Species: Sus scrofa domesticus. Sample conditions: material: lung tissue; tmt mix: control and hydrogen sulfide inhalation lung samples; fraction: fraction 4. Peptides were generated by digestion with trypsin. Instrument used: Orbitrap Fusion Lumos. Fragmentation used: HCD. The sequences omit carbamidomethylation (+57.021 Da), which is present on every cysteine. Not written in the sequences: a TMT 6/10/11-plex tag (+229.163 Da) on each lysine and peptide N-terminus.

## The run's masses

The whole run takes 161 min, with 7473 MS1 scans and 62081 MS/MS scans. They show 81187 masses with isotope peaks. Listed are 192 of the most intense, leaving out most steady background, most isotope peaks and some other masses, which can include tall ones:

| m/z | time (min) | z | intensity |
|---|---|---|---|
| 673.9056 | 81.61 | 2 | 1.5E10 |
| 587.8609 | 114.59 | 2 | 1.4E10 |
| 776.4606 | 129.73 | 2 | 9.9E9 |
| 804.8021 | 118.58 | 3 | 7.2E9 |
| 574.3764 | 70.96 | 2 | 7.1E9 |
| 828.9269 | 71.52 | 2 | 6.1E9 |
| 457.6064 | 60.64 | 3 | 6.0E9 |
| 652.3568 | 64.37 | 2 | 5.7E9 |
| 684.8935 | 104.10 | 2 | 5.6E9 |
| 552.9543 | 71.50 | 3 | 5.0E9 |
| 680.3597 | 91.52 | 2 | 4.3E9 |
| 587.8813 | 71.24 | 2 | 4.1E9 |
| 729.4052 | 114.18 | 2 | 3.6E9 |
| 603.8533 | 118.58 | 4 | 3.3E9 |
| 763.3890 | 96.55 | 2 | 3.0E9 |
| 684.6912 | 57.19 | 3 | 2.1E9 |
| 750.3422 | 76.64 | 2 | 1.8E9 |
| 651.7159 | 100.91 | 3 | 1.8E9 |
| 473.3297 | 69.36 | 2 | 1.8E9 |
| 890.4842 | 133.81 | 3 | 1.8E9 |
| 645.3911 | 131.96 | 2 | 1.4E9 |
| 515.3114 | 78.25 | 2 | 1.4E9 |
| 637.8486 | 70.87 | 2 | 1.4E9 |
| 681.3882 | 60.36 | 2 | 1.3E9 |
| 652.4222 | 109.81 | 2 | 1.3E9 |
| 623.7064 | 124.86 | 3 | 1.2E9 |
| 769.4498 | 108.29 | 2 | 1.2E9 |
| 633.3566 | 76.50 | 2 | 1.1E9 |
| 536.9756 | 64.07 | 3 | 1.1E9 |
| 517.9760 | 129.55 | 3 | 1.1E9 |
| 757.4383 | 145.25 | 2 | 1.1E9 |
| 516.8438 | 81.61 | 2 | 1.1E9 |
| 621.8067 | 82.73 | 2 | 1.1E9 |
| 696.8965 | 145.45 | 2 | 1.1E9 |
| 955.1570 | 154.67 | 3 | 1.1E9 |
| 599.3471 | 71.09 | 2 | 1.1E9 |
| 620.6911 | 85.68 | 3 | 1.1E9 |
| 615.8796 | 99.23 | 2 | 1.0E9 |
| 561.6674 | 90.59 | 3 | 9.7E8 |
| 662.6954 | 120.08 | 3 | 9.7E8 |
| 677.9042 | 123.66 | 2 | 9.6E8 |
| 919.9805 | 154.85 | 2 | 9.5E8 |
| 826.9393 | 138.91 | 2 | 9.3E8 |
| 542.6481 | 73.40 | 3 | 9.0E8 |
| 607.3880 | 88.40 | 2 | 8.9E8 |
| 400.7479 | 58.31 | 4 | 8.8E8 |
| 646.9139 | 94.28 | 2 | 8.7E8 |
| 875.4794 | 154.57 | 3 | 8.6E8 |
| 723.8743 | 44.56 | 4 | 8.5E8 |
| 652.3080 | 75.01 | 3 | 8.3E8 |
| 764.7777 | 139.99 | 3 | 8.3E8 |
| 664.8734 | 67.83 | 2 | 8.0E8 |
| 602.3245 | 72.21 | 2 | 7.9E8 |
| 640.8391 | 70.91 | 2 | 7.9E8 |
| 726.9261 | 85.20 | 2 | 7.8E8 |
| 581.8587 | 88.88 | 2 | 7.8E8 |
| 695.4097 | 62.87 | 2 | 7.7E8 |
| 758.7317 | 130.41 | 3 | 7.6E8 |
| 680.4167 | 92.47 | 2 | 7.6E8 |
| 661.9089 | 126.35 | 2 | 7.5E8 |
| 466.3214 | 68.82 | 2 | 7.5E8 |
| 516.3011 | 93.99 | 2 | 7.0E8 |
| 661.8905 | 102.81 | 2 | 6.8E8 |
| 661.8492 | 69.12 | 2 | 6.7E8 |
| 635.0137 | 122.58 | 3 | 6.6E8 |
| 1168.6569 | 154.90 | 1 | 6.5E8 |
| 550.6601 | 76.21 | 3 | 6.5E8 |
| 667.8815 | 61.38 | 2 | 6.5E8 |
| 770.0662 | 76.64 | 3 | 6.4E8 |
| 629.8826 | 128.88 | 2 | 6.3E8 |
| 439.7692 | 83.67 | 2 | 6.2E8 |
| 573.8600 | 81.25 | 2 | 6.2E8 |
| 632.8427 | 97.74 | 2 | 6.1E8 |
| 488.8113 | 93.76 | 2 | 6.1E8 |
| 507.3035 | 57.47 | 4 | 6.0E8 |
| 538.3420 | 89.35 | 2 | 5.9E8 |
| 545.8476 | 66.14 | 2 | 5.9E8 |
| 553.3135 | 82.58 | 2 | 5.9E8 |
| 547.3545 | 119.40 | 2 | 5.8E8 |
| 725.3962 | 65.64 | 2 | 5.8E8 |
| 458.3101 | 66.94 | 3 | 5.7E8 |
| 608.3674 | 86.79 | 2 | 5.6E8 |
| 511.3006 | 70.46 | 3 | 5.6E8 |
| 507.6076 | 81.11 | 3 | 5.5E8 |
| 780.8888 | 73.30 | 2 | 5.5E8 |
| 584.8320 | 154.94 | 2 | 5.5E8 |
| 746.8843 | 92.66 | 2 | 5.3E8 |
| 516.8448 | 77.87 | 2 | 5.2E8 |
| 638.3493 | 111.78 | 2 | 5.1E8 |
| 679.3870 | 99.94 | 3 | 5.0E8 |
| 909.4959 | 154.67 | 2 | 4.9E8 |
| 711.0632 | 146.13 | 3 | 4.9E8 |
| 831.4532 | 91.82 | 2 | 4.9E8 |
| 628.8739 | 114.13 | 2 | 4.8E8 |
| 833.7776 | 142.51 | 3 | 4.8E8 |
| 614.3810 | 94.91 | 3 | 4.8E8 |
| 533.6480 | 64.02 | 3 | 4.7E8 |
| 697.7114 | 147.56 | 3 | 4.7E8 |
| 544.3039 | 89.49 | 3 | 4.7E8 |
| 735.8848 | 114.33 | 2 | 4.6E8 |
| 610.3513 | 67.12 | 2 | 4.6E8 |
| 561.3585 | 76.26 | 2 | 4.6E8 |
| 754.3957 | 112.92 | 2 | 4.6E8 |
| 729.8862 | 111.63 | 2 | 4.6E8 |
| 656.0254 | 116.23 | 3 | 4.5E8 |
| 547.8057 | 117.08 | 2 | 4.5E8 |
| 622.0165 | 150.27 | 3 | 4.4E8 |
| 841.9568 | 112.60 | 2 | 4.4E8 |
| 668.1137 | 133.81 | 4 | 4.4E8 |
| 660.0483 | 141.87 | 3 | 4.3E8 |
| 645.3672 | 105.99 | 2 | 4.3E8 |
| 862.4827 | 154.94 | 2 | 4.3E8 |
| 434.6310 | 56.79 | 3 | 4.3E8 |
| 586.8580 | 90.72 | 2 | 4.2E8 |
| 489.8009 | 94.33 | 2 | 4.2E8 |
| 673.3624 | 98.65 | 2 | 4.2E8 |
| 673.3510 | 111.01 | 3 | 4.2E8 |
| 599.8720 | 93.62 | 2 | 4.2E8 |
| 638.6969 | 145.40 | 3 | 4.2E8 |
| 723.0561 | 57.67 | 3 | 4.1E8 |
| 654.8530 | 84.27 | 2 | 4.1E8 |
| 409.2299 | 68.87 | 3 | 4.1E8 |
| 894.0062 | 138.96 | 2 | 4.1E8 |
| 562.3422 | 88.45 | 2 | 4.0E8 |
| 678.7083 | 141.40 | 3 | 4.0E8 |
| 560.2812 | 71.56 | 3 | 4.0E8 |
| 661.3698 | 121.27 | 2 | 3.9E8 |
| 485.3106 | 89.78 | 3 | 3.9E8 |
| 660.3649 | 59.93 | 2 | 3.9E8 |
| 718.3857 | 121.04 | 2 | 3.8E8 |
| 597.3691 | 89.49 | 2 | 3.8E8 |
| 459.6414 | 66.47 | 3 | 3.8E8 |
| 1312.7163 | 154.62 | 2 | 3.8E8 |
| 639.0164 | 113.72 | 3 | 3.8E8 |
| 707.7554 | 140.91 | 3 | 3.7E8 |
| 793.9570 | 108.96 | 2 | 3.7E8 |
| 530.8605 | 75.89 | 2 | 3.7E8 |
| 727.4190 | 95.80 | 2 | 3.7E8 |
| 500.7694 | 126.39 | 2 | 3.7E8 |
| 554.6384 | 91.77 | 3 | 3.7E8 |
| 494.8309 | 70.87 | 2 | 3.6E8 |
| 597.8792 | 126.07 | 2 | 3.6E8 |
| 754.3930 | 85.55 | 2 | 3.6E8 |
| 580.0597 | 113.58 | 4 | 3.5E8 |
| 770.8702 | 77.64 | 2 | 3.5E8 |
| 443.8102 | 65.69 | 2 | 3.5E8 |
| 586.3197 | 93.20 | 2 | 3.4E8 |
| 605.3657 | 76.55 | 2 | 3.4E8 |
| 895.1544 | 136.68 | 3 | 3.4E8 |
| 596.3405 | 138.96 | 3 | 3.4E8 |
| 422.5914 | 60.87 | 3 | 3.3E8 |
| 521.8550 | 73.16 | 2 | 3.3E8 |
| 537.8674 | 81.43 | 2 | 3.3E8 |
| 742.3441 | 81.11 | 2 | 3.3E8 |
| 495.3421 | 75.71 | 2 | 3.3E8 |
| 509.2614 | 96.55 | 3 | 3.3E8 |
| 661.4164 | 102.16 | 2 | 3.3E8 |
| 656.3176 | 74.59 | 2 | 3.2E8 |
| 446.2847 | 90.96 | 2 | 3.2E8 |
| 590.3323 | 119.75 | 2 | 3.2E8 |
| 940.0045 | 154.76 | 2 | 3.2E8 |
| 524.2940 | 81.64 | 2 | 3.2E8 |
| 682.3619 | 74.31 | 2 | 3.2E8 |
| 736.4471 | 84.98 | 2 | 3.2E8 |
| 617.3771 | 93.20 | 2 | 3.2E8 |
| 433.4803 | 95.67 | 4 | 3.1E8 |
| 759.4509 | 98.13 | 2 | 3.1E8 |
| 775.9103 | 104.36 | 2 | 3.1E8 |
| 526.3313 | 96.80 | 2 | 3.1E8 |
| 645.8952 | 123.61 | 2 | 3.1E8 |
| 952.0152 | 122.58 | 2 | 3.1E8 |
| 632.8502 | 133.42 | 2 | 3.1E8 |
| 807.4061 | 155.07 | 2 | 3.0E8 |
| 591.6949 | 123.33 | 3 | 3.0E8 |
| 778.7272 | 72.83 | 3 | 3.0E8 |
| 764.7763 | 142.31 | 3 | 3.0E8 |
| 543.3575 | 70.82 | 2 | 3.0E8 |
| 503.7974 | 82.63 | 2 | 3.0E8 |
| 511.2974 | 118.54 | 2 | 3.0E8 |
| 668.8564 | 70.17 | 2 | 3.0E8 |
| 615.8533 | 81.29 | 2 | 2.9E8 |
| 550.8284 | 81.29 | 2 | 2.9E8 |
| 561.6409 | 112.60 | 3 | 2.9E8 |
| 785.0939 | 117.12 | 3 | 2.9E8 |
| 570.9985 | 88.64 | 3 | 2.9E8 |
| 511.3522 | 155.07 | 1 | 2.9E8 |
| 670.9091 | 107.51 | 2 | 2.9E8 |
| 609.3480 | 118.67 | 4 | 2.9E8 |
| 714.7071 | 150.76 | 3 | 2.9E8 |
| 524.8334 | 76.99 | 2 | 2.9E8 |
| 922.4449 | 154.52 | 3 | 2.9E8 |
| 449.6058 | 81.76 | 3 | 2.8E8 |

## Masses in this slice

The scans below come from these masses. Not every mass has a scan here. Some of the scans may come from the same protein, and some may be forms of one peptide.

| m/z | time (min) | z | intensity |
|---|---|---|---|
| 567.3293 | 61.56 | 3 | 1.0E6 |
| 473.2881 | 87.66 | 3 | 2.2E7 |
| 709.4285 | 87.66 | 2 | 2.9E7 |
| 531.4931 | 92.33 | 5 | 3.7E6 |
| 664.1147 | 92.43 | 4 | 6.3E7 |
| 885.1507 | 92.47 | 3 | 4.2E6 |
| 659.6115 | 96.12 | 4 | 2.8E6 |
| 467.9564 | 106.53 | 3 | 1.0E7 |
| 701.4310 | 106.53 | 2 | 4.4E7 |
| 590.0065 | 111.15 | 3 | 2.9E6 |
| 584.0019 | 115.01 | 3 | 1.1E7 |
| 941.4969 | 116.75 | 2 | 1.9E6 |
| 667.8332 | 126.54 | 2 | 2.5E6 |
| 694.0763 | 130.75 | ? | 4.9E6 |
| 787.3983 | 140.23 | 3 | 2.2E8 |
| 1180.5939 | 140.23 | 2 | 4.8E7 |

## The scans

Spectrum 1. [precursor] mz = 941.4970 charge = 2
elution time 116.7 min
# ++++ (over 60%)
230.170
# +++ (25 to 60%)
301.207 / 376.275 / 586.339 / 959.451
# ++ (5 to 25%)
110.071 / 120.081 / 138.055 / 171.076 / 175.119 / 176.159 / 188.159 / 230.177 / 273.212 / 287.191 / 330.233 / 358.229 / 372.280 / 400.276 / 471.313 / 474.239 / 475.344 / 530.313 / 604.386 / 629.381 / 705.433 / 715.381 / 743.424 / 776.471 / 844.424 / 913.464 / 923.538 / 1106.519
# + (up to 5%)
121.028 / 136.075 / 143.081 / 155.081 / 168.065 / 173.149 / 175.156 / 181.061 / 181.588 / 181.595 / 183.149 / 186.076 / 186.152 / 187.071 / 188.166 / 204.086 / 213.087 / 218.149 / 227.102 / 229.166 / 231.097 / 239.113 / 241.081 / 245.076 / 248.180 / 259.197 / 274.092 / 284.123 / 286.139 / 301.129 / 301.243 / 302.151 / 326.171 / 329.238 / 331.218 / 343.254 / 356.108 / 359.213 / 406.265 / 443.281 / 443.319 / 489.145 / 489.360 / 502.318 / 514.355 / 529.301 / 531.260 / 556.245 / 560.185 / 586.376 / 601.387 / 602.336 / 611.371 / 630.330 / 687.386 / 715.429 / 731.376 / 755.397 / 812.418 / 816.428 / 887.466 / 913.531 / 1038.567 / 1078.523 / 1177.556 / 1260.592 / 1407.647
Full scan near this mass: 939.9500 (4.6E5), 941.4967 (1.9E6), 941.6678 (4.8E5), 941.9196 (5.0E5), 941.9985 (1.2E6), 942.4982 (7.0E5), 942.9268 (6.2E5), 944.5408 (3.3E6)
Top candidate: AVADEEDFATEVK
Chance of being right: 99%
Peak identities: [(120.08, "Imm-F"), (187.07, "AD internal"), (213.09, "TE-H2O internal"), (230.17, "intact tag"), (231.10, "TE internal"), (245.08, "DE internal"), (273.21, "a_1"), (286.14, "VAD internal"), (301.21, "b_1"), (372.28, "a_2"), (376.28, "y_1"), (400.28, "b_2"), (443.32, "a_3"), (471.31, "b_3"), (475.34, "y_2"), (489.15, "DEED internal"), (586.34, "b_4"), (586.38, "y_3-H2O"), (604.39, "y_3"), (687.39, "a_5"), (705.43, "y_4"), (715.38, "b_5"), (776.47, "y_5"), (816.43, "a_6"), (844.42, "b_6"), (923.54, "y_6"), (959.45, "b_7"), (1038.57, "y_7"), (1078.52, "a_8"), (1106.52, "b_8"), (1177.56, "b_9"), (1260.59, "b_10-H2O"), (1407.65, "b_11")]

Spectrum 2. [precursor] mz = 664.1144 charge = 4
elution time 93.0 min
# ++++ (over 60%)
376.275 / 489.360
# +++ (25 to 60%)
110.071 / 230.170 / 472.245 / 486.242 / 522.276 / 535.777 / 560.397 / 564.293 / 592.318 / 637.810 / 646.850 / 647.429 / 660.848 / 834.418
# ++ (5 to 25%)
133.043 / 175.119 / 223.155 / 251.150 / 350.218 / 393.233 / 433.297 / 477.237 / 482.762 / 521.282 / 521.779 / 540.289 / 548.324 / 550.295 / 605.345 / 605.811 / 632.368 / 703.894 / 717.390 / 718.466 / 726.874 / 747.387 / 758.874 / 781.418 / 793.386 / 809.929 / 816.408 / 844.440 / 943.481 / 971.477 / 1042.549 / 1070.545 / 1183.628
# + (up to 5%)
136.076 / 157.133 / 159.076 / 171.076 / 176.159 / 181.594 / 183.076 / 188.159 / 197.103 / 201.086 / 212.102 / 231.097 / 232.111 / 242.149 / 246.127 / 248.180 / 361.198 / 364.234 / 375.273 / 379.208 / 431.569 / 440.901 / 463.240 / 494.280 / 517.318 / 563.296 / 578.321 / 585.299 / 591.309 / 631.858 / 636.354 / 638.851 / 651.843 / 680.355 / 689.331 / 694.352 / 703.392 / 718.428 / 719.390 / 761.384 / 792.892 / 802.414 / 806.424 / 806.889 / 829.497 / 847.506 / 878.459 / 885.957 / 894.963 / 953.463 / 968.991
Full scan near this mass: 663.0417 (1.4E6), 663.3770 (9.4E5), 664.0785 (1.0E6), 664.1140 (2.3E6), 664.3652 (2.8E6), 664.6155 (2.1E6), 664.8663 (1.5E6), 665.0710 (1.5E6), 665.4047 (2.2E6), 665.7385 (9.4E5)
Top candidate: YEPQSHVLHIQGSTEASAIK
Chance of being right: 99%
Peak identities: [(110.07, "Imm-H"), (136.08, "Imm-Y"), (159.08, "AS internal"), (183.08, "EA-H2O internal"), (201.09, "EA internal"), (223.16, "LH-CO internal"), (230.17, "intact tag"), (231.10, "TE internal"), (242.15, "IQ internal"), (251.15, "LH internal"), (350.22, "HVL internal"), (364.23, "LHI internal"), (376.28, "y_1"), (379.21, "HIQ internal"), (393.23, "b_1"), (440.90, "b_9³⁺"), (477.24, "b_6-H2O²⁺"), (486.24, "b_6²⁺"), (489.36, "y_2"), (494.28, "a_2"), (521.28, "b_11³⁺"), (522.28, "b_2"), (535.78, "b_7²⁺"), (540.29, "b_12³⁺"), (560.40, "y_3"), (592.32, "b_8²⁺"), (636.35, "y_16³⁺"), (647.43, "y_4"), (651.84, "b_9-H2O²⁺"), (660.85, "b_9²⁺"), (717.39, "b_10²⁺"), (718.47, "y_5"), (719.39, "a_4"), (747.39, "b_4"), (781.42, "b_11²⁺"), (806.42, "a_5"), (809.93, "b_12²⁺"), (816.41, "b_5-H2O"), (829.50, "y_6-H2O"), (834.42, "b_5"), (844.44, "b_13-H2O²⁺"), (847.51, "y_6"), (894.96, "b_14-H2O²⁺"), (943.48, "a_6"), (953.46, "b_6-H2O"), (971.48, "b_6"), (1042.55, "a_7"), (1070.55, "b_7"), (1183.63, "b_8")]

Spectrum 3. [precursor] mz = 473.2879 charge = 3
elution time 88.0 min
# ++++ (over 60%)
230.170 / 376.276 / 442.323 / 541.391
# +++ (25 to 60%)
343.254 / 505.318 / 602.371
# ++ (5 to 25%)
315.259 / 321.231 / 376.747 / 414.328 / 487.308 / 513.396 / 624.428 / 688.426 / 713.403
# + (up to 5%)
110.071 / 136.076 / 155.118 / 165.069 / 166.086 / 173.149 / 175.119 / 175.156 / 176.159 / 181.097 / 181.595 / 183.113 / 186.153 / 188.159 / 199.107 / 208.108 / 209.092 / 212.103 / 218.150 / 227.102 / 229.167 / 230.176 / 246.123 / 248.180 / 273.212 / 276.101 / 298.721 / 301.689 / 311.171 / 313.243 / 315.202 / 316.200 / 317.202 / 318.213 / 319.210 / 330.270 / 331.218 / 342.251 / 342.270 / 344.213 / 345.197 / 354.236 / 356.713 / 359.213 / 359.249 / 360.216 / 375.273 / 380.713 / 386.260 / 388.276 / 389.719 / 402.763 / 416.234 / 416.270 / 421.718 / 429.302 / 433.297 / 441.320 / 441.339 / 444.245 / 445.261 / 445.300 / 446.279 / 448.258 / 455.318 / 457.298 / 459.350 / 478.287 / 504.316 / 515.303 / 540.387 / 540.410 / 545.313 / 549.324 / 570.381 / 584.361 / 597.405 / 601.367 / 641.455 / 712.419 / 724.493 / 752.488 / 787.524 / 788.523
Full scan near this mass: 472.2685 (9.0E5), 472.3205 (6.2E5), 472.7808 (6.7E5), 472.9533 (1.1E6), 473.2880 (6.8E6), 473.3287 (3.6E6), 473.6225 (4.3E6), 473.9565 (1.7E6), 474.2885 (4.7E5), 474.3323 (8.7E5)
Top candidate: LVVM[Oxidation]QPEK
Chance of being right: 99%
Peak identities: [(199.11, "PE-CO internal"), (209.09, "PE-H2O internal"), (227.10, "PE internal"), (230.17, "intact tag"), (276.10, "M[Oxidation]Q internal"), (301.69, "y_3²⁺"), (315.26, "a_1"), (343.25, "b_1"), (356.71, "y_4-H2O²⁺"), (359.25, "y_1-NH3"), (376.28, "y_1"), (414.33, "a_2"), (442.32, "b_2"), (487.31, "y_2-H2O"), (505.32, "y_2"), (513.40, "a_3"), (541.39, "b_3"), (584.36, "y_3-H2O"), (602.37, "y_3"), (624.43, "b_4-CH4SO"), (688.43, "b_4"), (712.42, "y_4-H2O"), (713.40, "y_4-NH3"), (752.49, "b_5-CH4SO")]

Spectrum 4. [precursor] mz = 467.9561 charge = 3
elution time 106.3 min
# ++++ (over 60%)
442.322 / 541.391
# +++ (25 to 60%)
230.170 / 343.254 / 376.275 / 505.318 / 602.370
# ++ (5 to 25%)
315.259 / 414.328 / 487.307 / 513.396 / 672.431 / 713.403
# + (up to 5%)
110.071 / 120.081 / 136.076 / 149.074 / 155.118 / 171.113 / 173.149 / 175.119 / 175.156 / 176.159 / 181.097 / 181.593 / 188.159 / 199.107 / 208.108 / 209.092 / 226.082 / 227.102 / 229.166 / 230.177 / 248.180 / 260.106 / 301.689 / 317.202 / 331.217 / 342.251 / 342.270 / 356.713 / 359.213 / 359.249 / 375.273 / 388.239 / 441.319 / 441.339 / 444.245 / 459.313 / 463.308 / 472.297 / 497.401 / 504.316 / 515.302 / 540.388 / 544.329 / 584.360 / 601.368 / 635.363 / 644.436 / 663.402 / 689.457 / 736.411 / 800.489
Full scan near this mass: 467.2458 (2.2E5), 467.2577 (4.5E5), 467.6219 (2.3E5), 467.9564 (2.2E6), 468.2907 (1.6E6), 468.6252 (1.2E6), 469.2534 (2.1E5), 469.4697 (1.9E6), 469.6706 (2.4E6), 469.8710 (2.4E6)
Compared with scan 3, this peptide measures about 16.00 Da lighter. Recurring here: that scan's b_1, b_2, b_3, y_1, y_2, y_3 and y_3²⁺. Shifted by that mass: scan 3's b_4 to 672.43.
Top candidate: LVVMQPEK
Chance of being right: 99%
Peak identities: [(199.11, "PE-CO internal"), (209.09, "PE-H2O internal"), (227.10, "PE internal"), (230.17, "intact tag"), (260.11, "MQ internal"), (301.69, "y_3²⁺"), (315.26, "a_1"), (343.25, "b_1"), (356.71, "y_4-H2O²⁺"), (359.25, "y_1-NH3"), (376.28, "y_1"), (414.33, "a_2"), (442.32, "b_2"), (487.31, "y_2-H2O"), (505.32, "y_2"), (513.40, "a_3"), (541.39, "b_3"), (584.36, "y_3-H2O"), (602.37, "y_3"), (644.44, "a_4"), (672.43, "b_4"), (713.40, "y_4-NH3"), (800.49, "b_5")]

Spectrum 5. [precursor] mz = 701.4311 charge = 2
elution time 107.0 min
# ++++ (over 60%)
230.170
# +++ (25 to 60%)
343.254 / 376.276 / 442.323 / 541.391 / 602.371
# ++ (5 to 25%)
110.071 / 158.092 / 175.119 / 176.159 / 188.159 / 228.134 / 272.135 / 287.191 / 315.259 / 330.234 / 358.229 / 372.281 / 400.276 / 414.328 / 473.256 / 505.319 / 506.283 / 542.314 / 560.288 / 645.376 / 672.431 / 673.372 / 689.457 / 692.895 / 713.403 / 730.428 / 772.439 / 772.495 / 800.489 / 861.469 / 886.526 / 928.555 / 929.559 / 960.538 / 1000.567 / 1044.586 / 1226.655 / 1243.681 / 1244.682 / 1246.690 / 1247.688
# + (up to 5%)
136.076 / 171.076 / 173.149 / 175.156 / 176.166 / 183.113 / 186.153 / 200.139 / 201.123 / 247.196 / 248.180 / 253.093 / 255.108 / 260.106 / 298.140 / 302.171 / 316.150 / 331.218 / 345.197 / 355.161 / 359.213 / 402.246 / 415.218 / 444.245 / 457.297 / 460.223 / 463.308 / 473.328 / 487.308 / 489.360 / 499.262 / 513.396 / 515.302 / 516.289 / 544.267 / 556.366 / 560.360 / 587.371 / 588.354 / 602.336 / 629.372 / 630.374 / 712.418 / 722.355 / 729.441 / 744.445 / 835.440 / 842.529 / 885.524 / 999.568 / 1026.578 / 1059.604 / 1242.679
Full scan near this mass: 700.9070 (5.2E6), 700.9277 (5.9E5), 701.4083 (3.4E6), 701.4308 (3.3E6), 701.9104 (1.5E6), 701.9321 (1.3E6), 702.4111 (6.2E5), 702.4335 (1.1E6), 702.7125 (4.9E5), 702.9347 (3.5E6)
Same neutral mass as scan 4, at another charge. Recurring here: that scan's b_1, b_2, b_3, b_4, b_5, y_1, y_2 and y_3.
Top candidate: LVVMQPEK
Chance of being right: 99%
Peak identities: [(230.17, "intact tag"), (315.26, "a_1"), (343.25, "b_1"), (355.16, "QPE internal"), (376.28, "y_1"), (414.33, "a_2"), (442.32, "b_2"), (487.31, "y_2-H2O"), (505.32, "y_2"), (513.40, "a_3"), (541.39, "b_3"), (602.37, "y_3"), (672.43, "b_4"), (712.42, "y_4-H2O"), (713.40, "y_4-NH3"), (730.43, "y_4"), (772.50, "a_5"), (800.49, "b_5"), (861.47, "y_5"), (960.54, "y_6"), (1026.58, "b_7"), (1059.60, "y_7")]
Looks chimeric with: QDSLVINLNR (2+, m/z 700.91): y_1 175.12, y_3 402.25, b_2 473.26, y_4 516.29, b_3 560.29, y_5 629.37, b_4 673.37, b_5 772.44, b_6 885.52, y_8 928.56, b_7 999.57

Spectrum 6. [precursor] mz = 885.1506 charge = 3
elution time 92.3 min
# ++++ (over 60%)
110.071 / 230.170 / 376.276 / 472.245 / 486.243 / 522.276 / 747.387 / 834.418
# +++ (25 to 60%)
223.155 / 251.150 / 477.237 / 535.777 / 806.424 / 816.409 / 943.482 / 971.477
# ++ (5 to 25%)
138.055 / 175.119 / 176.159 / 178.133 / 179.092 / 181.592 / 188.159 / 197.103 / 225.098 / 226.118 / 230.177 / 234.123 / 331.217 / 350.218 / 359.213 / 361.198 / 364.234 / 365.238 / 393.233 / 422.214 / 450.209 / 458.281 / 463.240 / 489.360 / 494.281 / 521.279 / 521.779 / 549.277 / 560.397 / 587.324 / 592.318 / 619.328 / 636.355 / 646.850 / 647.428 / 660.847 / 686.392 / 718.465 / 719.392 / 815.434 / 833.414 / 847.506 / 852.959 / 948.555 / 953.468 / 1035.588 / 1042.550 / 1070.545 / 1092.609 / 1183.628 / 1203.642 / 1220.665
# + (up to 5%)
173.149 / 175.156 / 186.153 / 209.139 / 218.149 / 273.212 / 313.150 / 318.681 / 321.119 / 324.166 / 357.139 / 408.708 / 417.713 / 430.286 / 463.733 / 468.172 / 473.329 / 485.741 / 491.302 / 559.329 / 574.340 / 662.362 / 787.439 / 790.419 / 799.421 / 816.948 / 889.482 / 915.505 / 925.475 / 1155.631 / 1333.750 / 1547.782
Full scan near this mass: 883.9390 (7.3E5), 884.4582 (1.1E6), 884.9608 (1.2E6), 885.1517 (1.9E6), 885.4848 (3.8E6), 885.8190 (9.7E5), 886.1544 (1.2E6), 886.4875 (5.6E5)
Same neutral mass as scan 2, in a different charge state. Recurring here: that scan's b_8²⁺, b_9²⁺, y_1, y_2, y_3, y_4, y_5 and y_6.
Top candidate: YEPQSHVLHIQGSTEASAIK
Chance of being right: 99%
Peak identities: [(110.07, "Imm-H"), (197.10, "SH-CO internal"), (223.16, "LH-CO internal"), (225.10, "SH internal"), (226.12, "PQ internal"), (230.17, "intact tag"), (251.15, "LH internal"), (313.15, "PQS internal"), (324.17, "SHV internal"), (350.22, "HVL internal"), (364.23, "LHI internal"), (365.24, "a_1"), (376.28, "y_1"), (393.23, "b_1"), (450.21, "PQSH internal"), (477.24, "b_6-H2O²⁺"), (486.24, "b_6²⁺"), (489.36, "y_2"), (494.28, "a_2"), (522.28, "b_2"), (535.78, "b_7²⁺"), (549.28, "PQSHV internal"), (560.40, "y_3"), (592.32, "b_8²⁺"), (619.33, "b_3"), (647.43, "y_4"), (660.85, "b_9²⁺"), (662.36, "PQSHVL internal"), (718.47, "y_5"), (719.39, "a_4"), (747.39, "b_4"), (806.42, "a_5"), (816.41, "b_5-H2O"), (834.42, "b_5"), (847.51, "y_6"), (943.48, "a_6"), (948.56, "y_7"), (953.47, "b_6-H2O"), (971.48, "b_6"), (1035.59, "y_8"), (1042.55, "a_7"), (1070.55, "b_7"), (1092.61, "y_9"), (1155.63, "a_8"), (1183.63, "b_8"), (1203.64, "y_10-NH3"), (1220.67, "y_10"), (1333.75, "y_11")]

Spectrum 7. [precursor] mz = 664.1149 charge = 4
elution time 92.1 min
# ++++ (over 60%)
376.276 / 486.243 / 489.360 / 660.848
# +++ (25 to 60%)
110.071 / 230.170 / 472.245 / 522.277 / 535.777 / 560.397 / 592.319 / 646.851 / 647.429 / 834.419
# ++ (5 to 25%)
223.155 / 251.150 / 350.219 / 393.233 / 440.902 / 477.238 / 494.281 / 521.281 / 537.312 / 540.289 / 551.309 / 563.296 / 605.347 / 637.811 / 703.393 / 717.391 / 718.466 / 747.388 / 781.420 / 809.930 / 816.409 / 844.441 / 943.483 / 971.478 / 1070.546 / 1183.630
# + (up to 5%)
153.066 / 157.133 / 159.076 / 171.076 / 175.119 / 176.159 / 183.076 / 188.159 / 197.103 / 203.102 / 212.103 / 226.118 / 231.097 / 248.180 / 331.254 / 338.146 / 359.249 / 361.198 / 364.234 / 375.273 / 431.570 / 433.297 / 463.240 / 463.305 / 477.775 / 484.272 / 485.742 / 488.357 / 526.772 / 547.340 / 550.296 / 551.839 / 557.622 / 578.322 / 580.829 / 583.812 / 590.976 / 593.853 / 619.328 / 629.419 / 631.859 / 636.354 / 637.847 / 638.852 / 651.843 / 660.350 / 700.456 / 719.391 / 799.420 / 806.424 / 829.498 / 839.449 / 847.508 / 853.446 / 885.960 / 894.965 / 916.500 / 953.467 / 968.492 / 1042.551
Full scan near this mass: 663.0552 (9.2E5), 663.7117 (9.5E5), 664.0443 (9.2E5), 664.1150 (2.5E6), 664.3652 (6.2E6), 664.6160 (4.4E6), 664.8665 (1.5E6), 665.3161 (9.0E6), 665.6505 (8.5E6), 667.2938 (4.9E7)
The same neutral mass as scan 6, at another charge and at about the same time. Shared peaks include that scan's b_8²⁺, b_9²⁺, y_1, y_2, y_3, y_4, y_5 and y_6.
Top candidate: YEPQSHVLHIQGSTEASAIK
Chance of being right: 99%
Peak identities: [(110.07, "Imm-H"), (159.08, "AS internal"), (203.10, "TE-CO internal"), (223.16, "LH-CO internal"), (226.12, "PQ internal"), (230.17, "intact tag"), (231.10, "TE internal"), (251.15, "LH internal"), (350.22, "HVL internal"), (359.25, "y_1-NH3"), (364.23, "LHI internal"), (376.28, "y_1"), (393.23, "b_1"), (440.90, "b_9³⁺"), (463.31, "VLHI internal"), (477.24, "b_6-H2O²⁺"), (486.24, "b_6²⁺"), (489.36, "y_2"), (494.28, "a_2"), (521.28, "b_11³⁺"), (522.28, "b_2"), (526.77, "b_7-H2O²⁺"), (535.78, "b_7²⁺"), (540.29, "b_12³⁺"), (560.40, "y_3"), (592.32, "b_8²⁺"), (619.33, "b_3"), (629.42, "y_4-H2O"), (636.35, "y_16³⁺"), (647.43, "y_4"), (651.84, "b_9-H2O²⁺"), (660.85, "b_9²⁺"), (700.46, "y_5-H2O"), (717.39, "b_10²⁺"), (718.47, "y_5"), (719.39, "a_4"), (747.39, "b_4"), (781.42, "b_11²⁺"), (806.42, "a_5"), (809.93, "b_12²⁺"), (816.41, "b_5-H2O"), (829.50, "y_6-H2O"), (834.42, "b_5"), (844.44, "b_13-H2O²⁺"), (847.51, "y_6"), (853.45, "b_13²⁺"), (894.97, "b_14-H2O²⁺"), (943.48, "a_6"), (953.47, "b_6-H2O"), (968.49, "b_15²⁺"), (971.48, "b_6"), (1042.55, "a_7"), (1070.55, "b_7"), (1183.63, "b_8")]

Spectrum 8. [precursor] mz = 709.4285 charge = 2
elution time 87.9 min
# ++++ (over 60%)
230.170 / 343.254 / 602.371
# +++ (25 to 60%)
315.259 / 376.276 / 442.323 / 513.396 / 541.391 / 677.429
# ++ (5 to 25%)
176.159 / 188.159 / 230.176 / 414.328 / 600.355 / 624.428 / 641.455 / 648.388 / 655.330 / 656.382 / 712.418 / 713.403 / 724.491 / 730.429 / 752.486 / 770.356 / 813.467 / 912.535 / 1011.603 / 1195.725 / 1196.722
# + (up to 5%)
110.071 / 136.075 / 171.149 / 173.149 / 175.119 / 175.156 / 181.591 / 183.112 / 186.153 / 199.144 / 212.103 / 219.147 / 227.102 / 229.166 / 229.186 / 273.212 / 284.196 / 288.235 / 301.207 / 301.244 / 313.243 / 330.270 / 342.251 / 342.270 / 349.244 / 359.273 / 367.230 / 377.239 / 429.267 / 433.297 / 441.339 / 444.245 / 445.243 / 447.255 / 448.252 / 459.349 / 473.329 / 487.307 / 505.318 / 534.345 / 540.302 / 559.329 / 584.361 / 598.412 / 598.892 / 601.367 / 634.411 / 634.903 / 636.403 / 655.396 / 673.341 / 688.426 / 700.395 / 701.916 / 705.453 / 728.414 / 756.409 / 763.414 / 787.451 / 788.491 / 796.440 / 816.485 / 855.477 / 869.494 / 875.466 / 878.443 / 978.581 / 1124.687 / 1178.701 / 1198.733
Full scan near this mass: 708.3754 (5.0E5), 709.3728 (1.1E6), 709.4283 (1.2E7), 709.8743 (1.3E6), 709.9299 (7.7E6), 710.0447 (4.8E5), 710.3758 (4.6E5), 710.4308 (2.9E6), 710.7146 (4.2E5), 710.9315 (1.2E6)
Same neutral mass as scan 3, in a different charge state and at about the same time. Recurring here: scan 3's b_1, b_2, b_3, b_4, y_1, y_2 and y_3.
Top candidate: LVVM[Oxidation]QPEK
Chance of being right: 99%
Peak identities: [(171.15, "VV-CO internal"), (199.14, "VV internal"), (227.10, "PE internal"), (230.17, "intact tag"), (315.26, "a_1"), (343.25, "b_1"), (376.28, "y_1"), (414.33, "a_2"), (442.32, "b_2"), (487.31, "y_2-H2O"), (505.32, "y_2"), (513.40, "a_3"), (541.39, "b_3"), (584.36, "y_3-H2O"), (602.37, "y_3"), (624.43, "b_4-CH4SO"), (677.43, "precursor-CH4SO²⁺"), (688.43, "b_4"), (712.42, "y_4-H2O"), (713.40, "y_4-NH3"), (730.43, "y_4"), (752.49, "b_5-CH4SO"), (788.49, "a_5"), (813.47, "y_5-CH4SO"), (816.49, "b_5"), (912.54, "y_6-CH4SO"), (978.58, "b_7-CH4SO"), (1011.60, "y_7-CH4SO")]

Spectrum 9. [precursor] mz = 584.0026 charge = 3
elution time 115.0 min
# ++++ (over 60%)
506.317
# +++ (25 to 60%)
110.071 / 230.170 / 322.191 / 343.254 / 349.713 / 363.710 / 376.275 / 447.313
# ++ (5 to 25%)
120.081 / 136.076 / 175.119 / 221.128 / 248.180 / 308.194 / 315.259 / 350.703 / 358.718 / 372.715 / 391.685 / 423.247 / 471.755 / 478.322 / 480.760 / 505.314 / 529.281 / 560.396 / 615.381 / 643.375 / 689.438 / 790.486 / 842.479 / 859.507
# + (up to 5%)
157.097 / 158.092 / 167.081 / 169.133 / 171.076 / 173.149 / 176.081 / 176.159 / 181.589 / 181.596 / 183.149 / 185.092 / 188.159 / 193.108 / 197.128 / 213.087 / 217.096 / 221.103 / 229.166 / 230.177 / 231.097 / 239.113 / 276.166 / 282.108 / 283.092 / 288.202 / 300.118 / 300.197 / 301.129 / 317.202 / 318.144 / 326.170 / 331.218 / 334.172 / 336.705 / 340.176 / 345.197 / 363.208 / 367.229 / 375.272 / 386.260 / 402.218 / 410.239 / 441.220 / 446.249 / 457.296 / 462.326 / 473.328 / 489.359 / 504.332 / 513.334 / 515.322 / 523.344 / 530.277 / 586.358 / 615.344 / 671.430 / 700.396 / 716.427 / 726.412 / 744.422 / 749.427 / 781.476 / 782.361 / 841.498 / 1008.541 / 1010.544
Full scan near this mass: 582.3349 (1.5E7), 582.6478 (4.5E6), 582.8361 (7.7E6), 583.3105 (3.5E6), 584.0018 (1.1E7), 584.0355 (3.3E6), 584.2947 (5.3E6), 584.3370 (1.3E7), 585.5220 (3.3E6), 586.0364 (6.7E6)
Top candidate: LYHTFS[Dehydrated]TEIAK
Chance of being right: 90%
Peak identities: [(110.07, "Imm-H"), (120.08, "Imm-F"), (136.08, "Imm-Y"), (171.08, "S[Dehydrated]T internal"), (213.09, "TE-H2O internal"), (217.10, "FS[Dehydrated] internal"), (221.10, "HT-H2O internal"), (230.17, "intact tag"), (231.10, "TE internal"), (239.11, "HT internal"), (282.11, "S[Dehydrated]TE-H2O internal"), (300.12, "S[Dehydrated]TE internal"), (301.13, "YH internal"), (315.26, "a_1"), (318.14, "TFS[Dehydrated] internal"), (322.19, "b_3²⁺"), (343.25, "b_1"), (363.71, "b_4-H2O²⁺"), (372.72, "b_4²⁺"), (376.28, "y_1"), (446.25, "b_5²⁺"), (447.31, "y_2"), (471.76, "b_6-H2O²⁺"), (478.32, "a_2"), (480.76, "b_6²⁺"), (506.32, "b_2"), (560.40, "y_3"), (615.38, "a_3"), (643.38, "b_3"), (671.43, "y_4-H2O"), (689.44, "y_4"), (716.43, "a_4"), (726.41, "b_4-H2O"), (744.42, "b_4"), (790.49, "y_5"), (841.50, "y_6-H2O"), (842.48, "y_6-NH3"), (859.51, "y_6")]

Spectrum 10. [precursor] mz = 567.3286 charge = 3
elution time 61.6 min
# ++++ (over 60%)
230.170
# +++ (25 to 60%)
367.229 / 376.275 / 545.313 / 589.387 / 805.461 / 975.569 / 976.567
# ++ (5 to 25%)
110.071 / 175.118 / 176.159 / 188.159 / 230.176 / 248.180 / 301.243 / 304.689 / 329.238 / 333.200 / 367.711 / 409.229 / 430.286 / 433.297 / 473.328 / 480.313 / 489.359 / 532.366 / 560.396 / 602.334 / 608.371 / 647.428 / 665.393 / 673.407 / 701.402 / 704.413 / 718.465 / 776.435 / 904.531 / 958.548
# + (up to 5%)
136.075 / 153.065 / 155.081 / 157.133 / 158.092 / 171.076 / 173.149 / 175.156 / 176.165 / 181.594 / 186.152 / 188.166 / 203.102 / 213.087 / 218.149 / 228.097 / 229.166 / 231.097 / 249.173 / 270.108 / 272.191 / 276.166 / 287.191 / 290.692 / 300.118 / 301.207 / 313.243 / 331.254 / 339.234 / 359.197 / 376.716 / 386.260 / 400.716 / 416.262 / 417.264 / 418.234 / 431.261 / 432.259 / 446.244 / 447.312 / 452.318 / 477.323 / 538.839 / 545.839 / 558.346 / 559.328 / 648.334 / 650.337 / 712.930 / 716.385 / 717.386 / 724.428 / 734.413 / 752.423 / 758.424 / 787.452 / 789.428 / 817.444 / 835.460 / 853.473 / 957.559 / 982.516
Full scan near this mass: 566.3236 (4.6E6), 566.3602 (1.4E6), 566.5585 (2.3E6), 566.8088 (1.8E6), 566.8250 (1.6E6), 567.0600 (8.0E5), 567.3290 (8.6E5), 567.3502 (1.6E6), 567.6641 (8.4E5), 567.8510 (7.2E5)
Compared with scan 2, this peptide measures about 953.46 Da lighter. Shared peaks include scan 2's y_1, y_2, y_3, y_4 and y_5. Moved by the same mass, divided by the ion's charge: scan 2's b_11²⁺ to 304.69 (b_3²⁺ here), b_12²⁺ to 333.20 (b_4²⁺ here).
Top candidate: HIQGSTEASAIK
Chance of being right: 99%
Peak identities: [(110.07, "Imm-H"), (230.17, "intact tag"), (272.19, "y_3-NH3²⁺"), (304.69, "b_3²⁺"), (333.20, "b_4²⁺"), (339.23, "a_1"), (367.23, "b_1"), (367.71, "b_5-H2O²⁺"), (376.28, "y_1"), (376.72, "b_5²⁺"), (418.23, "b_6-H2O²⁺"), (452.32, "a_2"), (480.31, "b_2"), (489.36, "y_2"), (560.40, "y_3"), (608.37, "b_3"), (647.43, "y_4"), (665.39, "b_4"), (718.47, "y_5"), (724.43, "a_5"), (734.41, "b_5-H2O"), (752.42, "b_5"), (835.46, "b_6-H2O"), (853.47, "b_6"), (982.52, "b_7")]

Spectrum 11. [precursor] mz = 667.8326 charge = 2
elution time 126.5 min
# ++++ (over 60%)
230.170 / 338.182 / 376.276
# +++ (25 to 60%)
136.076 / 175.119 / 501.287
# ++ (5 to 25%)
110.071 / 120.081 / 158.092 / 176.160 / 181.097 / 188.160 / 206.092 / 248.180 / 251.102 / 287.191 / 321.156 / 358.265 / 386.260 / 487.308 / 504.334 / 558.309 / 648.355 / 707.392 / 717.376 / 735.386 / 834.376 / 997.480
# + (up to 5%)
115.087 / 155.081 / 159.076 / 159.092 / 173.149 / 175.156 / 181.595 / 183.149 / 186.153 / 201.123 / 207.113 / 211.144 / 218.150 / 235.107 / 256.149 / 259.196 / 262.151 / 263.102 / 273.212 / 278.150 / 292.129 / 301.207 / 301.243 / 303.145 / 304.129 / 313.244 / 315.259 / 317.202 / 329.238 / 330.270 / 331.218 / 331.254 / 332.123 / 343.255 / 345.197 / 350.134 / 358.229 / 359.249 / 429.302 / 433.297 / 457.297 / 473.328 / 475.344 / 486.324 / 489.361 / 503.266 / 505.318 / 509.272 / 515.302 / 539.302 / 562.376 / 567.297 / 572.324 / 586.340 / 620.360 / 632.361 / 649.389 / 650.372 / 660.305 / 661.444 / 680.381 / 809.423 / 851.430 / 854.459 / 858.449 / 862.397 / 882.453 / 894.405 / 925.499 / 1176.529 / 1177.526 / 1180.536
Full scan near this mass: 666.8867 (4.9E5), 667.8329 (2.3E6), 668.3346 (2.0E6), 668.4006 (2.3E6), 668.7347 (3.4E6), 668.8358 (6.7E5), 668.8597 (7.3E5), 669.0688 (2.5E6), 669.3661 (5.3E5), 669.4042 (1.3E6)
Top candidate: GVDFSFDYR
Chance of being right: 99%
Peak identities: [(120.08, "Imm-F"), (136.08, "Imm-Y"), (158.09, "y_1-NH3"), (175.12, "y_1"), (207.11, "FS-CO internal"), (230.17, "intact tag"), (235.11, "FS internal"), (259.20, "a_1"), (263.10, "DF internal"), (287.19, "b_1"), (292.13, "y_4-NH3²⁺"), (321.16, "y_2-NH3"), (332.12, "DFS-H2O internal"), (338.18, "y_2"), (350.13, "DFS internal"), (358.27, "a_2"), (386.26, "b_2"), (501.29, "b_3"), (620.36, "a_4"), (648.36, "b_4"), (707.39, "a_5"), (717.38, "b_5-H2O"), (735.39, "b_5"), (834.38, "y_6"), (854.46, "a_6"), (882.45, "b_6"), (997.48, "b_7")]

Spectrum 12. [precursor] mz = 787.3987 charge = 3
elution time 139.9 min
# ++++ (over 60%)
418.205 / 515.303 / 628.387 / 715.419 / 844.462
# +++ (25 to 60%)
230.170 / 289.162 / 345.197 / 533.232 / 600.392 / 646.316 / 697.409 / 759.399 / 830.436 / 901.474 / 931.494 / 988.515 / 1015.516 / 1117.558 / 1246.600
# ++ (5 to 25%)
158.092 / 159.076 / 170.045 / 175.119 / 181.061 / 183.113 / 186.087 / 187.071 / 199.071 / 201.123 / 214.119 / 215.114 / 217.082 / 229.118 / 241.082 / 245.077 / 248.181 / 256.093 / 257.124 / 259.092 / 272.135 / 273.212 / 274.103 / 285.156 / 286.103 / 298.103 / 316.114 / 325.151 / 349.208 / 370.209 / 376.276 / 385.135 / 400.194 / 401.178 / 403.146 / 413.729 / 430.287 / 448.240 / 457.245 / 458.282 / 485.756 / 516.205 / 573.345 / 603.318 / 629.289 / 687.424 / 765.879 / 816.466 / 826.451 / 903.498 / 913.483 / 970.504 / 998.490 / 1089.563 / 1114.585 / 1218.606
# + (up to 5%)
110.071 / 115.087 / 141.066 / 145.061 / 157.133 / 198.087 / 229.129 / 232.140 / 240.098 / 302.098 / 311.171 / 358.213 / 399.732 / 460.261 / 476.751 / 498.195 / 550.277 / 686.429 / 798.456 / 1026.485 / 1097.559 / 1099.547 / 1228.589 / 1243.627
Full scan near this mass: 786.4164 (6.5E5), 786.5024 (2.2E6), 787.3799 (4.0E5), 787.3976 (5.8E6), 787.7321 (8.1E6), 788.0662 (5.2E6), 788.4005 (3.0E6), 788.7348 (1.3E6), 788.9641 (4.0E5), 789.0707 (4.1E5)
Top candidate: DLGLSESGEEVNAAILDEGGR
Chance of being right: 99%
Peak identities: [(145.06, "SG internal"), (158.09, "y_1-NH3"), (159.08, "GE-CO internal"), (175.12, "y_1"), (183.11, "LS-H2O internal"), (186.09, "NA internal"), (187.07, "GE internal"), (199.07, "SE-H2O internal"), (201.12, "LS internal"), (214.12, "VN internal"), (215.11, "y_2-NH3"), (217.08, "SE internal"), (229.12, "EV internal"), (230.17, "intact tag"), (232.14, "y_2"), (241.08, "EE-H2O internal"), (245.08, "DE internal"), (256.09, "ESG-H2O internal"), (257.12, "NAA internal"), (259.09, "EE internal"), (272.14, "y_3-NH3"), (274.10, "ESG internal"), (285.16, "VNA internal"), (289.16, "y_3"), (298.10, "GEE-H2O internal"), (302.10, "DEG internal"), (316.11, "GEE internal"), (345.20, "b_1"), (370.21, "NAAI internal"), (400.19, "y_4-H2O"), (401.18, "y_4-NH3"), (403.15, "ESGE internal"), (418.21, "y_4"), (430.29, "a_2"), (458.28, "b_2"), (515.30, "b_3"), (516.21, "y_5-NH3"), (533.23, "y_5"), (600.39, "a_4"), (628.39, "b_4"), (629.29, "y_6-NH3"), (646.32, "y_6"), (687.42, "a_5"), (697.41, "b_5-H2O"), (715.42, "b_5"), (759.40, "y_7"), (816.47, "a_6"), (826.45, "b_6-H2O"), (830.44, "y_8"), (844.46, "b_6"), (901.47, "y_9"), (903.50, "a_7"), (913.48, "b_7-H2O"), (931.49, "b_7"), (970.50, "b_8-H2O"), (988.52, "b_8"), (998.49, "y_10-NH3"), (1015.52, "y_10"), (1089.56, "a_9"), (1097.56, "y_11-NH3"), (1099.55, "b_9-H2O"), (1114.59, "y_11"), (1117.56, "b_9"), (1218.61, "a_10"), (1228.59, "b_10-H2O"), (1243.63, "y_12"), (1246.60, "b_10")]

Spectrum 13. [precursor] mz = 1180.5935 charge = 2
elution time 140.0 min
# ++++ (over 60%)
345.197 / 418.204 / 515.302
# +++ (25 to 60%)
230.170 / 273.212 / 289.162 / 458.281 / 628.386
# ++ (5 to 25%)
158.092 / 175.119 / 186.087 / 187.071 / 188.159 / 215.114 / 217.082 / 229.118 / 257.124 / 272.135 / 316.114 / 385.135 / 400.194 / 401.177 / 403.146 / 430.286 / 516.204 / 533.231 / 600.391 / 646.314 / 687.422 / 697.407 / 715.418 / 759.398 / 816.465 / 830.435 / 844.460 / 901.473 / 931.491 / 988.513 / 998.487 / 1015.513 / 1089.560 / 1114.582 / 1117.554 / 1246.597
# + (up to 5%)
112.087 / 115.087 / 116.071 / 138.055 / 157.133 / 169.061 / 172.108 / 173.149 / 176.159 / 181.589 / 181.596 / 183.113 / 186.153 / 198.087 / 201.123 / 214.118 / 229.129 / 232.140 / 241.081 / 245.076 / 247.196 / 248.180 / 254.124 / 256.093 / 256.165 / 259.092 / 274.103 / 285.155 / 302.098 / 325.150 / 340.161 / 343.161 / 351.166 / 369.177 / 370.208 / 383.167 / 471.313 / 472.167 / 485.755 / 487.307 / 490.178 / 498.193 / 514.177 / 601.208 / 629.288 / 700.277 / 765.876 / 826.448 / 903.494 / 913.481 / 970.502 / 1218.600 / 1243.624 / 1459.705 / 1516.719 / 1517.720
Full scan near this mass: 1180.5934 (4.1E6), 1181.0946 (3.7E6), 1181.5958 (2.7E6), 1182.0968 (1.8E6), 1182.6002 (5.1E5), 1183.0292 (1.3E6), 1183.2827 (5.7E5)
The same neutral mass as scan 12, in a different charge state and at about the same time. The peaks in common include that scan's y_5, y_6, y_7, y_8, y_9, y_10, y_11 and y_12.
Top candidate: DLGLSESGEEVNAAILDEGGR
Chance of being right: 99%
Peak identities: [(112.09, "Imm-R-NH3"), (158.09, "y_1-NH3"), (169.06, "GE-H2O internal"), (175.12, "y_1"), (183.11, "LS-H2O internal"), (186.09, "NA internal"), (187.07, "GE internal"), (201.12, "LS internal"), (214.12, "VN internal"), (215.11, "y_2-NH3"), (217.08, "SE internal"), (229.12, "EV internal"), (230.17, "intact tag"), (232.14, "y_2"), (241.08, "EE-H2O internal"), (245.08, "DE internal"), (256.09, "ESG-H2O internal"), (256.17, "AAI internal"), (257.12, "NAA internal"), (259.09, "EE internal"), (272.14, "y_3-NH3"), (274.10, "ESG internal"), (285.16, "VNA internal"), (289.16, "y_3"), (302.10, "DEG internal"), (316.11, "GEE internal"), (325.15, "EVN-H2O internal"), (343.16, "EVN internal"), (345.20, "b_1"), (370.21, "NAAI internal"), (400.19, "y_4-H2O"), (401.18, "y_4-NH3"), (403.15, "ESGE internal"), (418.20, "y_4"), (430.29, "a_2"), (458.28, "b_2"), (487.31, "a_3"), (515.30, "b_3"), (516.20, "y_5-NH3"), (533.23, "y_5"), (600.39, "a_4"), (628.39, "b_4"), (629.29, "y_6-NH3"), (646.31, "y_6"), (687.42, "a_5"), (697.41, "b_5-H2O"), (715.42, "b_5"), (759.40, "y_7"), (816.47, "a_6"), (826.45, "b_6-H2O"), (830.44, "y_8"), (844.46, "b_6"), (901.47, "y_9"), (903.49, "a_7"), (913.48, "b_7-H2O"), (931.49, "b_7"), (970.50, "b_8-H2O"), (988.51, "b_8"), (998.49, "y_10-NH3"), (1015.51, "y_10"), (1089.56, "a_9"), (1114.58, "y_11"), (1117.55, "b_9"), (1218.60, "a_10"), (1243.62, "y_12"), (1246.60, "b_10"), (1459.71, "b_12"), (1516.72, "y_15"), (1517.72, "y_15 iso1")]

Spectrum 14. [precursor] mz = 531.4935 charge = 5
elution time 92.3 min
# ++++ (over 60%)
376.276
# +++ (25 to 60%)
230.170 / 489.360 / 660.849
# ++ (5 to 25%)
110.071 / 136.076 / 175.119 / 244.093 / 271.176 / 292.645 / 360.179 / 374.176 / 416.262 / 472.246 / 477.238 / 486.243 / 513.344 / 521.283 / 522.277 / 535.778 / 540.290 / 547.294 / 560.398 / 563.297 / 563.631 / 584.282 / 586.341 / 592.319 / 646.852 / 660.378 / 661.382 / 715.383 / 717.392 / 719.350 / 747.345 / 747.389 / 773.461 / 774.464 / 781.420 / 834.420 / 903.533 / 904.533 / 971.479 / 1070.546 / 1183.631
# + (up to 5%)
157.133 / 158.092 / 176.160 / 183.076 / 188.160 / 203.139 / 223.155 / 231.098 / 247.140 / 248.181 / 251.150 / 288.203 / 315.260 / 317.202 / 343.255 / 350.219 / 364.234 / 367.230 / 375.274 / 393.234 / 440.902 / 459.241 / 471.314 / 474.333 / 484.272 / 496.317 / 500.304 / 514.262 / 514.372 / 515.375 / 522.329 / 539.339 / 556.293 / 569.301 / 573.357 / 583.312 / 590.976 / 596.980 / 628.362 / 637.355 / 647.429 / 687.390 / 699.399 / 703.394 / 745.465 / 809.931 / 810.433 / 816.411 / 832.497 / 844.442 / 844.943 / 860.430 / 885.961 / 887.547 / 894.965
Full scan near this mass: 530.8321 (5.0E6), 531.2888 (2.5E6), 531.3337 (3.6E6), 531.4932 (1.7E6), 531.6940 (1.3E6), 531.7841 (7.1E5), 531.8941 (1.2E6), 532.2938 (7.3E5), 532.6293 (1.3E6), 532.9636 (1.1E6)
The same neutral mass as scan 7, at another charge and at about the same time. Recurring here: that scan's b_11²⁺, b_11³⁺, b_12²⁺, b_12³⁺, y_1, y_2, y_3 and y_4.
Top candidate: YEPQSHVLHIQGSTEASAIK
Chance of being right: 99%
Peak identities: [(110.07, "Imm-H"), (136.08, "Imm-Y"), (223.16, "LH-CO internal"), (230.17, "intact tag"), (231.10, "TE internal"), (251.15, "LH internal"), (350.22, "HVL internal"), (364.23, "LHI internal"), (376.28, "y_1"), (393.23, "b_1"), (440.90, "b_9³⁺"), (477.24, "b_6-H2O²⁺"), (486.24, "b_6²⁺"), (489.36, "y_2"), (521.28, "b_11³⁺"), (522.28, "b_2"), (535.78, "b_7²⁺"), (540.29, "b_12³⁺"), (560.40, "y_3"), (569.30, "b_13³⁺"), (583.31, "b_8-H2O²⁺"), (592.32, "b_8²⁺"), (647.43, "y_4"), (660.85, "b_9²⁺"), (717.39, "b_10²⁺"), (747.39, "b_4"), (781.42, "b_11²⁺"), (809.93, "b_12²⁺"), (810.43, "b_12²⁺ iso1"), (816.41, "b_5-H2O"), (834.42, "b_5"), (844.44, "b_13-H2O²⁺"), (844.94, "b_13-H2O²⁺ iso1"), (894.97, "b_14-H2O²⁺"), (971.48, "b_6"), (1070.55, "b_7"), (1183.63, "b_8")]

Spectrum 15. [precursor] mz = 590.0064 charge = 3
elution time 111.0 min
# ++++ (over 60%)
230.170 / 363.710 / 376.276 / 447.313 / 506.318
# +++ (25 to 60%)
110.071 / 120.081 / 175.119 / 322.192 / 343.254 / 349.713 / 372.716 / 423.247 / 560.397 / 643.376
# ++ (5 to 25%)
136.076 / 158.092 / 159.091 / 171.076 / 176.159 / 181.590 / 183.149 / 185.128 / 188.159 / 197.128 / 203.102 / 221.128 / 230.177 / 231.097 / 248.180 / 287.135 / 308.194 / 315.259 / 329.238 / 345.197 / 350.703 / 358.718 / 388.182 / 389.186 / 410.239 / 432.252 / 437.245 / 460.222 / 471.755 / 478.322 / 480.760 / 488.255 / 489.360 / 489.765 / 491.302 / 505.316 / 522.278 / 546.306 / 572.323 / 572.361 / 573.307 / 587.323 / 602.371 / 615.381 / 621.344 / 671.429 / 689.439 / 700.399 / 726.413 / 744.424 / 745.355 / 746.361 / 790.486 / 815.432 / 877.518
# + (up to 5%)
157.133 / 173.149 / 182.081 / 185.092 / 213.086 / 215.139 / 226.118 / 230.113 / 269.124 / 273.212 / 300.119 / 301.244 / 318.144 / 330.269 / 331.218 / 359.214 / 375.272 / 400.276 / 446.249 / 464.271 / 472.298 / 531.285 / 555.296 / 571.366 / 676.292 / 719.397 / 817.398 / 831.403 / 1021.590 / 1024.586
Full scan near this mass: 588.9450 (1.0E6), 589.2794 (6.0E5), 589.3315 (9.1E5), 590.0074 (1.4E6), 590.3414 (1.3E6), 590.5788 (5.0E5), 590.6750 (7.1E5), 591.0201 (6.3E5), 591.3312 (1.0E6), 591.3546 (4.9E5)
Compared with scan 9, the neutral mass is about 18.01 Da heavier. Recurring here: scan 9's b_4, b_4²⁺, b_5²⁺, y_1, y_2, y_3, y_4 and y_5. Moved by the same mass, divided by the ion's charge: scan 9's b_6²⁺ to 489.77, y_6 to 877.52.
Top candidate: LYHTFSTEIAK
Chance of being right: 99%
Peak identities: [(110.07, "Imm-H"), (120.08, "Imm-F"), (136.08, "Imm-Y"), (157.13, "IA-CO internal"), (185.13, "IA internal"), (203.10, "TE-CO internal"), (213.09, "TE-H2O internal"), (230.17, "intact tag"), (231.10, "TE internal"), (315.26, "a_1"), (322.19, "b_3²⁺"), (343.25, "b_1"), (363.71, "b_4-H2O²⁺"), (372.72, "b_4²⁺"), (376.28, "y_1"), (437.25, "b_5-H2O²⁺"), (446.25, "b_5²⁺"), (447.31, "y_2"), (478.32, "a_2"), (480.76, "b_6-H2O²⁺"), (489.77, "b_6²⁺"), (506.32, "b_2"), (531.29, "b_7-H2O²⁺"), (560.40, "y_3"), (615.38, "a_3"), (643.38, "b_3"), (671.43, "y_4-H2O"), (689.44, "y_4"), (726.41, "b_4-H2O"), (744.42, "b_4"), (790.49, "y_5"), (877.52, "y_6"), (1024.59, "y_7")]

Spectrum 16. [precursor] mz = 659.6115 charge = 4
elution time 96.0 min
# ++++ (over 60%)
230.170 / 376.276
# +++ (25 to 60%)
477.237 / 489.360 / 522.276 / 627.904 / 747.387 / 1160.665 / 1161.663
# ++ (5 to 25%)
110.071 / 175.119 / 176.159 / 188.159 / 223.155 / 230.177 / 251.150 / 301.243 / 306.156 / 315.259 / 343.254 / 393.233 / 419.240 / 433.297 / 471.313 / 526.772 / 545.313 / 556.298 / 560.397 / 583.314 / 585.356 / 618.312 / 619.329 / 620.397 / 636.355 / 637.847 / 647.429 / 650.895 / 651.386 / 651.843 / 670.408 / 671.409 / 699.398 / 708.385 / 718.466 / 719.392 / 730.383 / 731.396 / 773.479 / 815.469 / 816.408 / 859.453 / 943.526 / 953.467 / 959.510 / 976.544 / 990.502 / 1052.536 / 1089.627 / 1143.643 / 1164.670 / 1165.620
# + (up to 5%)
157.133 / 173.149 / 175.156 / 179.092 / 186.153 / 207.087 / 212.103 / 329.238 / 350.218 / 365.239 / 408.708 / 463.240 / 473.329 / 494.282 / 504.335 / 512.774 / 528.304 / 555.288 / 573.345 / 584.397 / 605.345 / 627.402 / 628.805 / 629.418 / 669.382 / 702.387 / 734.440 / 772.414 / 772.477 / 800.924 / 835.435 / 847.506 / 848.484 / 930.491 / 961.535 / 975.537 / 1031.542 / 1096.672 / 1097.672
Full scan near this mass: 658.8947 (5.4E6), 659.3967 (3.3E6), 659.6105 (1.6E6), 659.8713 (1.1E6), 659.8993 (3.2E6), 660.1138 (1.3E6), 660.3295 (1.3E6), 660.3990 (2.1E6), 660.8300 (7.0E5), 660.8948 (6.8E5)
Relative to scan 2, the neutral mass is about 18.01 Da lighter. The peaks in common include scan 2's b_2, b_4, y_1, y_2, y_3, y_4, y_5 and y_6. Moved by the same mass, divided by the ion's charge: scan 2's b_5 to 816.41, b_6 to 953.47, b_6²⁺ to 477.24, b_7 to 1052.54, b_7²⁺ to 526.77.
Top candidate: YEPQS[Dehydrated]HVLHIQGSTEASAIK
Chance of being right: 90%
Peak identities: [(110.07, "Imm-H"), (230.17, "intact tag"), (306.16, "S[Dehydrated]HV internal"), (350.22, "HVL internal"), (365.24, "a_1"), (376.28, "y_1"), (393.23, "b_1"), (419.24, "S[Dehydrated]HVL internal"), (477.24, "b_6²⁺"), (489.36, "y_2"), (494.28, "a_2"), (522.28, "b_2"), (526.77, "b_7²⁺"), (560.40, "y_3"), (583.31, "b_8²⁺"), (619.33, "b_3"), (629.42, "y_4-H2O"), (647.43, "y_4"), (651.84, "b_9²⁺"), (708.39, "b_10²⁺"), (718.47, "y_5"), (719.39, "a_4"), (747.39, "b_4"), (772.41, "b_11²⁺"), (800.92, "b_12²⁺"), (816.41, "b_5"), (835.44, "b_13-H2O²⁺"), (847.51, "y_6"), (953.47, "b_6"), (1052.54, "b_7"), (1165.62, "b_8")]

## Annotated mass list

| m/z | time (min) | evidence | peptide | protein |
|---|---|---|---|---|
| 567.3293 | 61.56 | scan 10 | HIQGSTEASAIK | Protein disulfide-isomerase (A0A8D0U721) |
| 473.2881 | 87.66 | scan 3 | LVVM[Oxidation]QPEK | Protein disulfide-isomerase (A0A8D0U721) |
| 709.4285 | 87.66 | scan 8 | LVVM[Oxidation]QPEK | Protein disulfide-isomerase (A0A8D0U721) |
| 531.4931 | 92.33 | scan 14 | YEPQSHVLHIQGSTEASAIK | Protein disulfide-isomerase (A0A8D0U721) |
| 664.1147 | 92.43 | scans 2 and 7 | YEPQSHVLHIQGSTEASAIK | Protein disulfide-isomerase (A0A8D0U721) |
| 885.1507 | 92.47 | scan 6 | YEPQSHVLHIQGSTEASAIK | Protein disulfide-isomerase (A0A8D0U721) |
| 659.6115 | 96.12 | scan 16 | YEPQS[Dehydrated]HVLHIQGSTEASAIK | Protein disulfide-isomerase (A0A8D0U721) |
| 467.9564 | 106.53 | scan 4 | LVVMQPEK | Protein disulfide-isomerase (A0A8D0U721) |
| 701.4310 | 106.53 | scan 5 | LVVMQPEK | Protein disulfide-isomerase (A0A8D0U721) |
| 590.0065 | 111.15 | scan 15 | LYHTFSTEIAK | Protein disulfide-isomerase (A0A8D0U721) |
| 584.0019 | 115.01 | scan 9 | LYHTFS[Dehydrated]TEIAK | Protein disulfide-isomerase (A0A8D0U721) |
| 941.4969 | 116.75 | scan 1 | AVADEEDFATEVK | Protein disulfide-isomerase (A0A8D0U721) |
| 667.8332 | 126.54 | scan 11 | GVDFSFDYR | Protein disulfide-isomerase (A0A8D0U721) |
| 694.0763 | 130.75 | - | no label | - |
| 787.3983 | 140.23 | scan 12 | DLGLSESGEEVNAAILDEGGR | Protein disulfide-isomerase (A0A8D0U721) |
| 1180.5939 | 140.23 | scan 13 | DLGLSESGEEVNAAILDEGGR | Protein disulfide-isomerase (A0A8D0U721) |

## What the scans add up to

- Scans 1, 2, 3, 4, 5, 6, 7, 8, 9, 10, 11, 12, 13, 14, 15 and 16: 7 peptides of Protein disulfide-isomerase (A0A8D0U721). These scans cover residues 382-392, 401-408, 413-432, 466-474 and 497-530 of its 691 residues.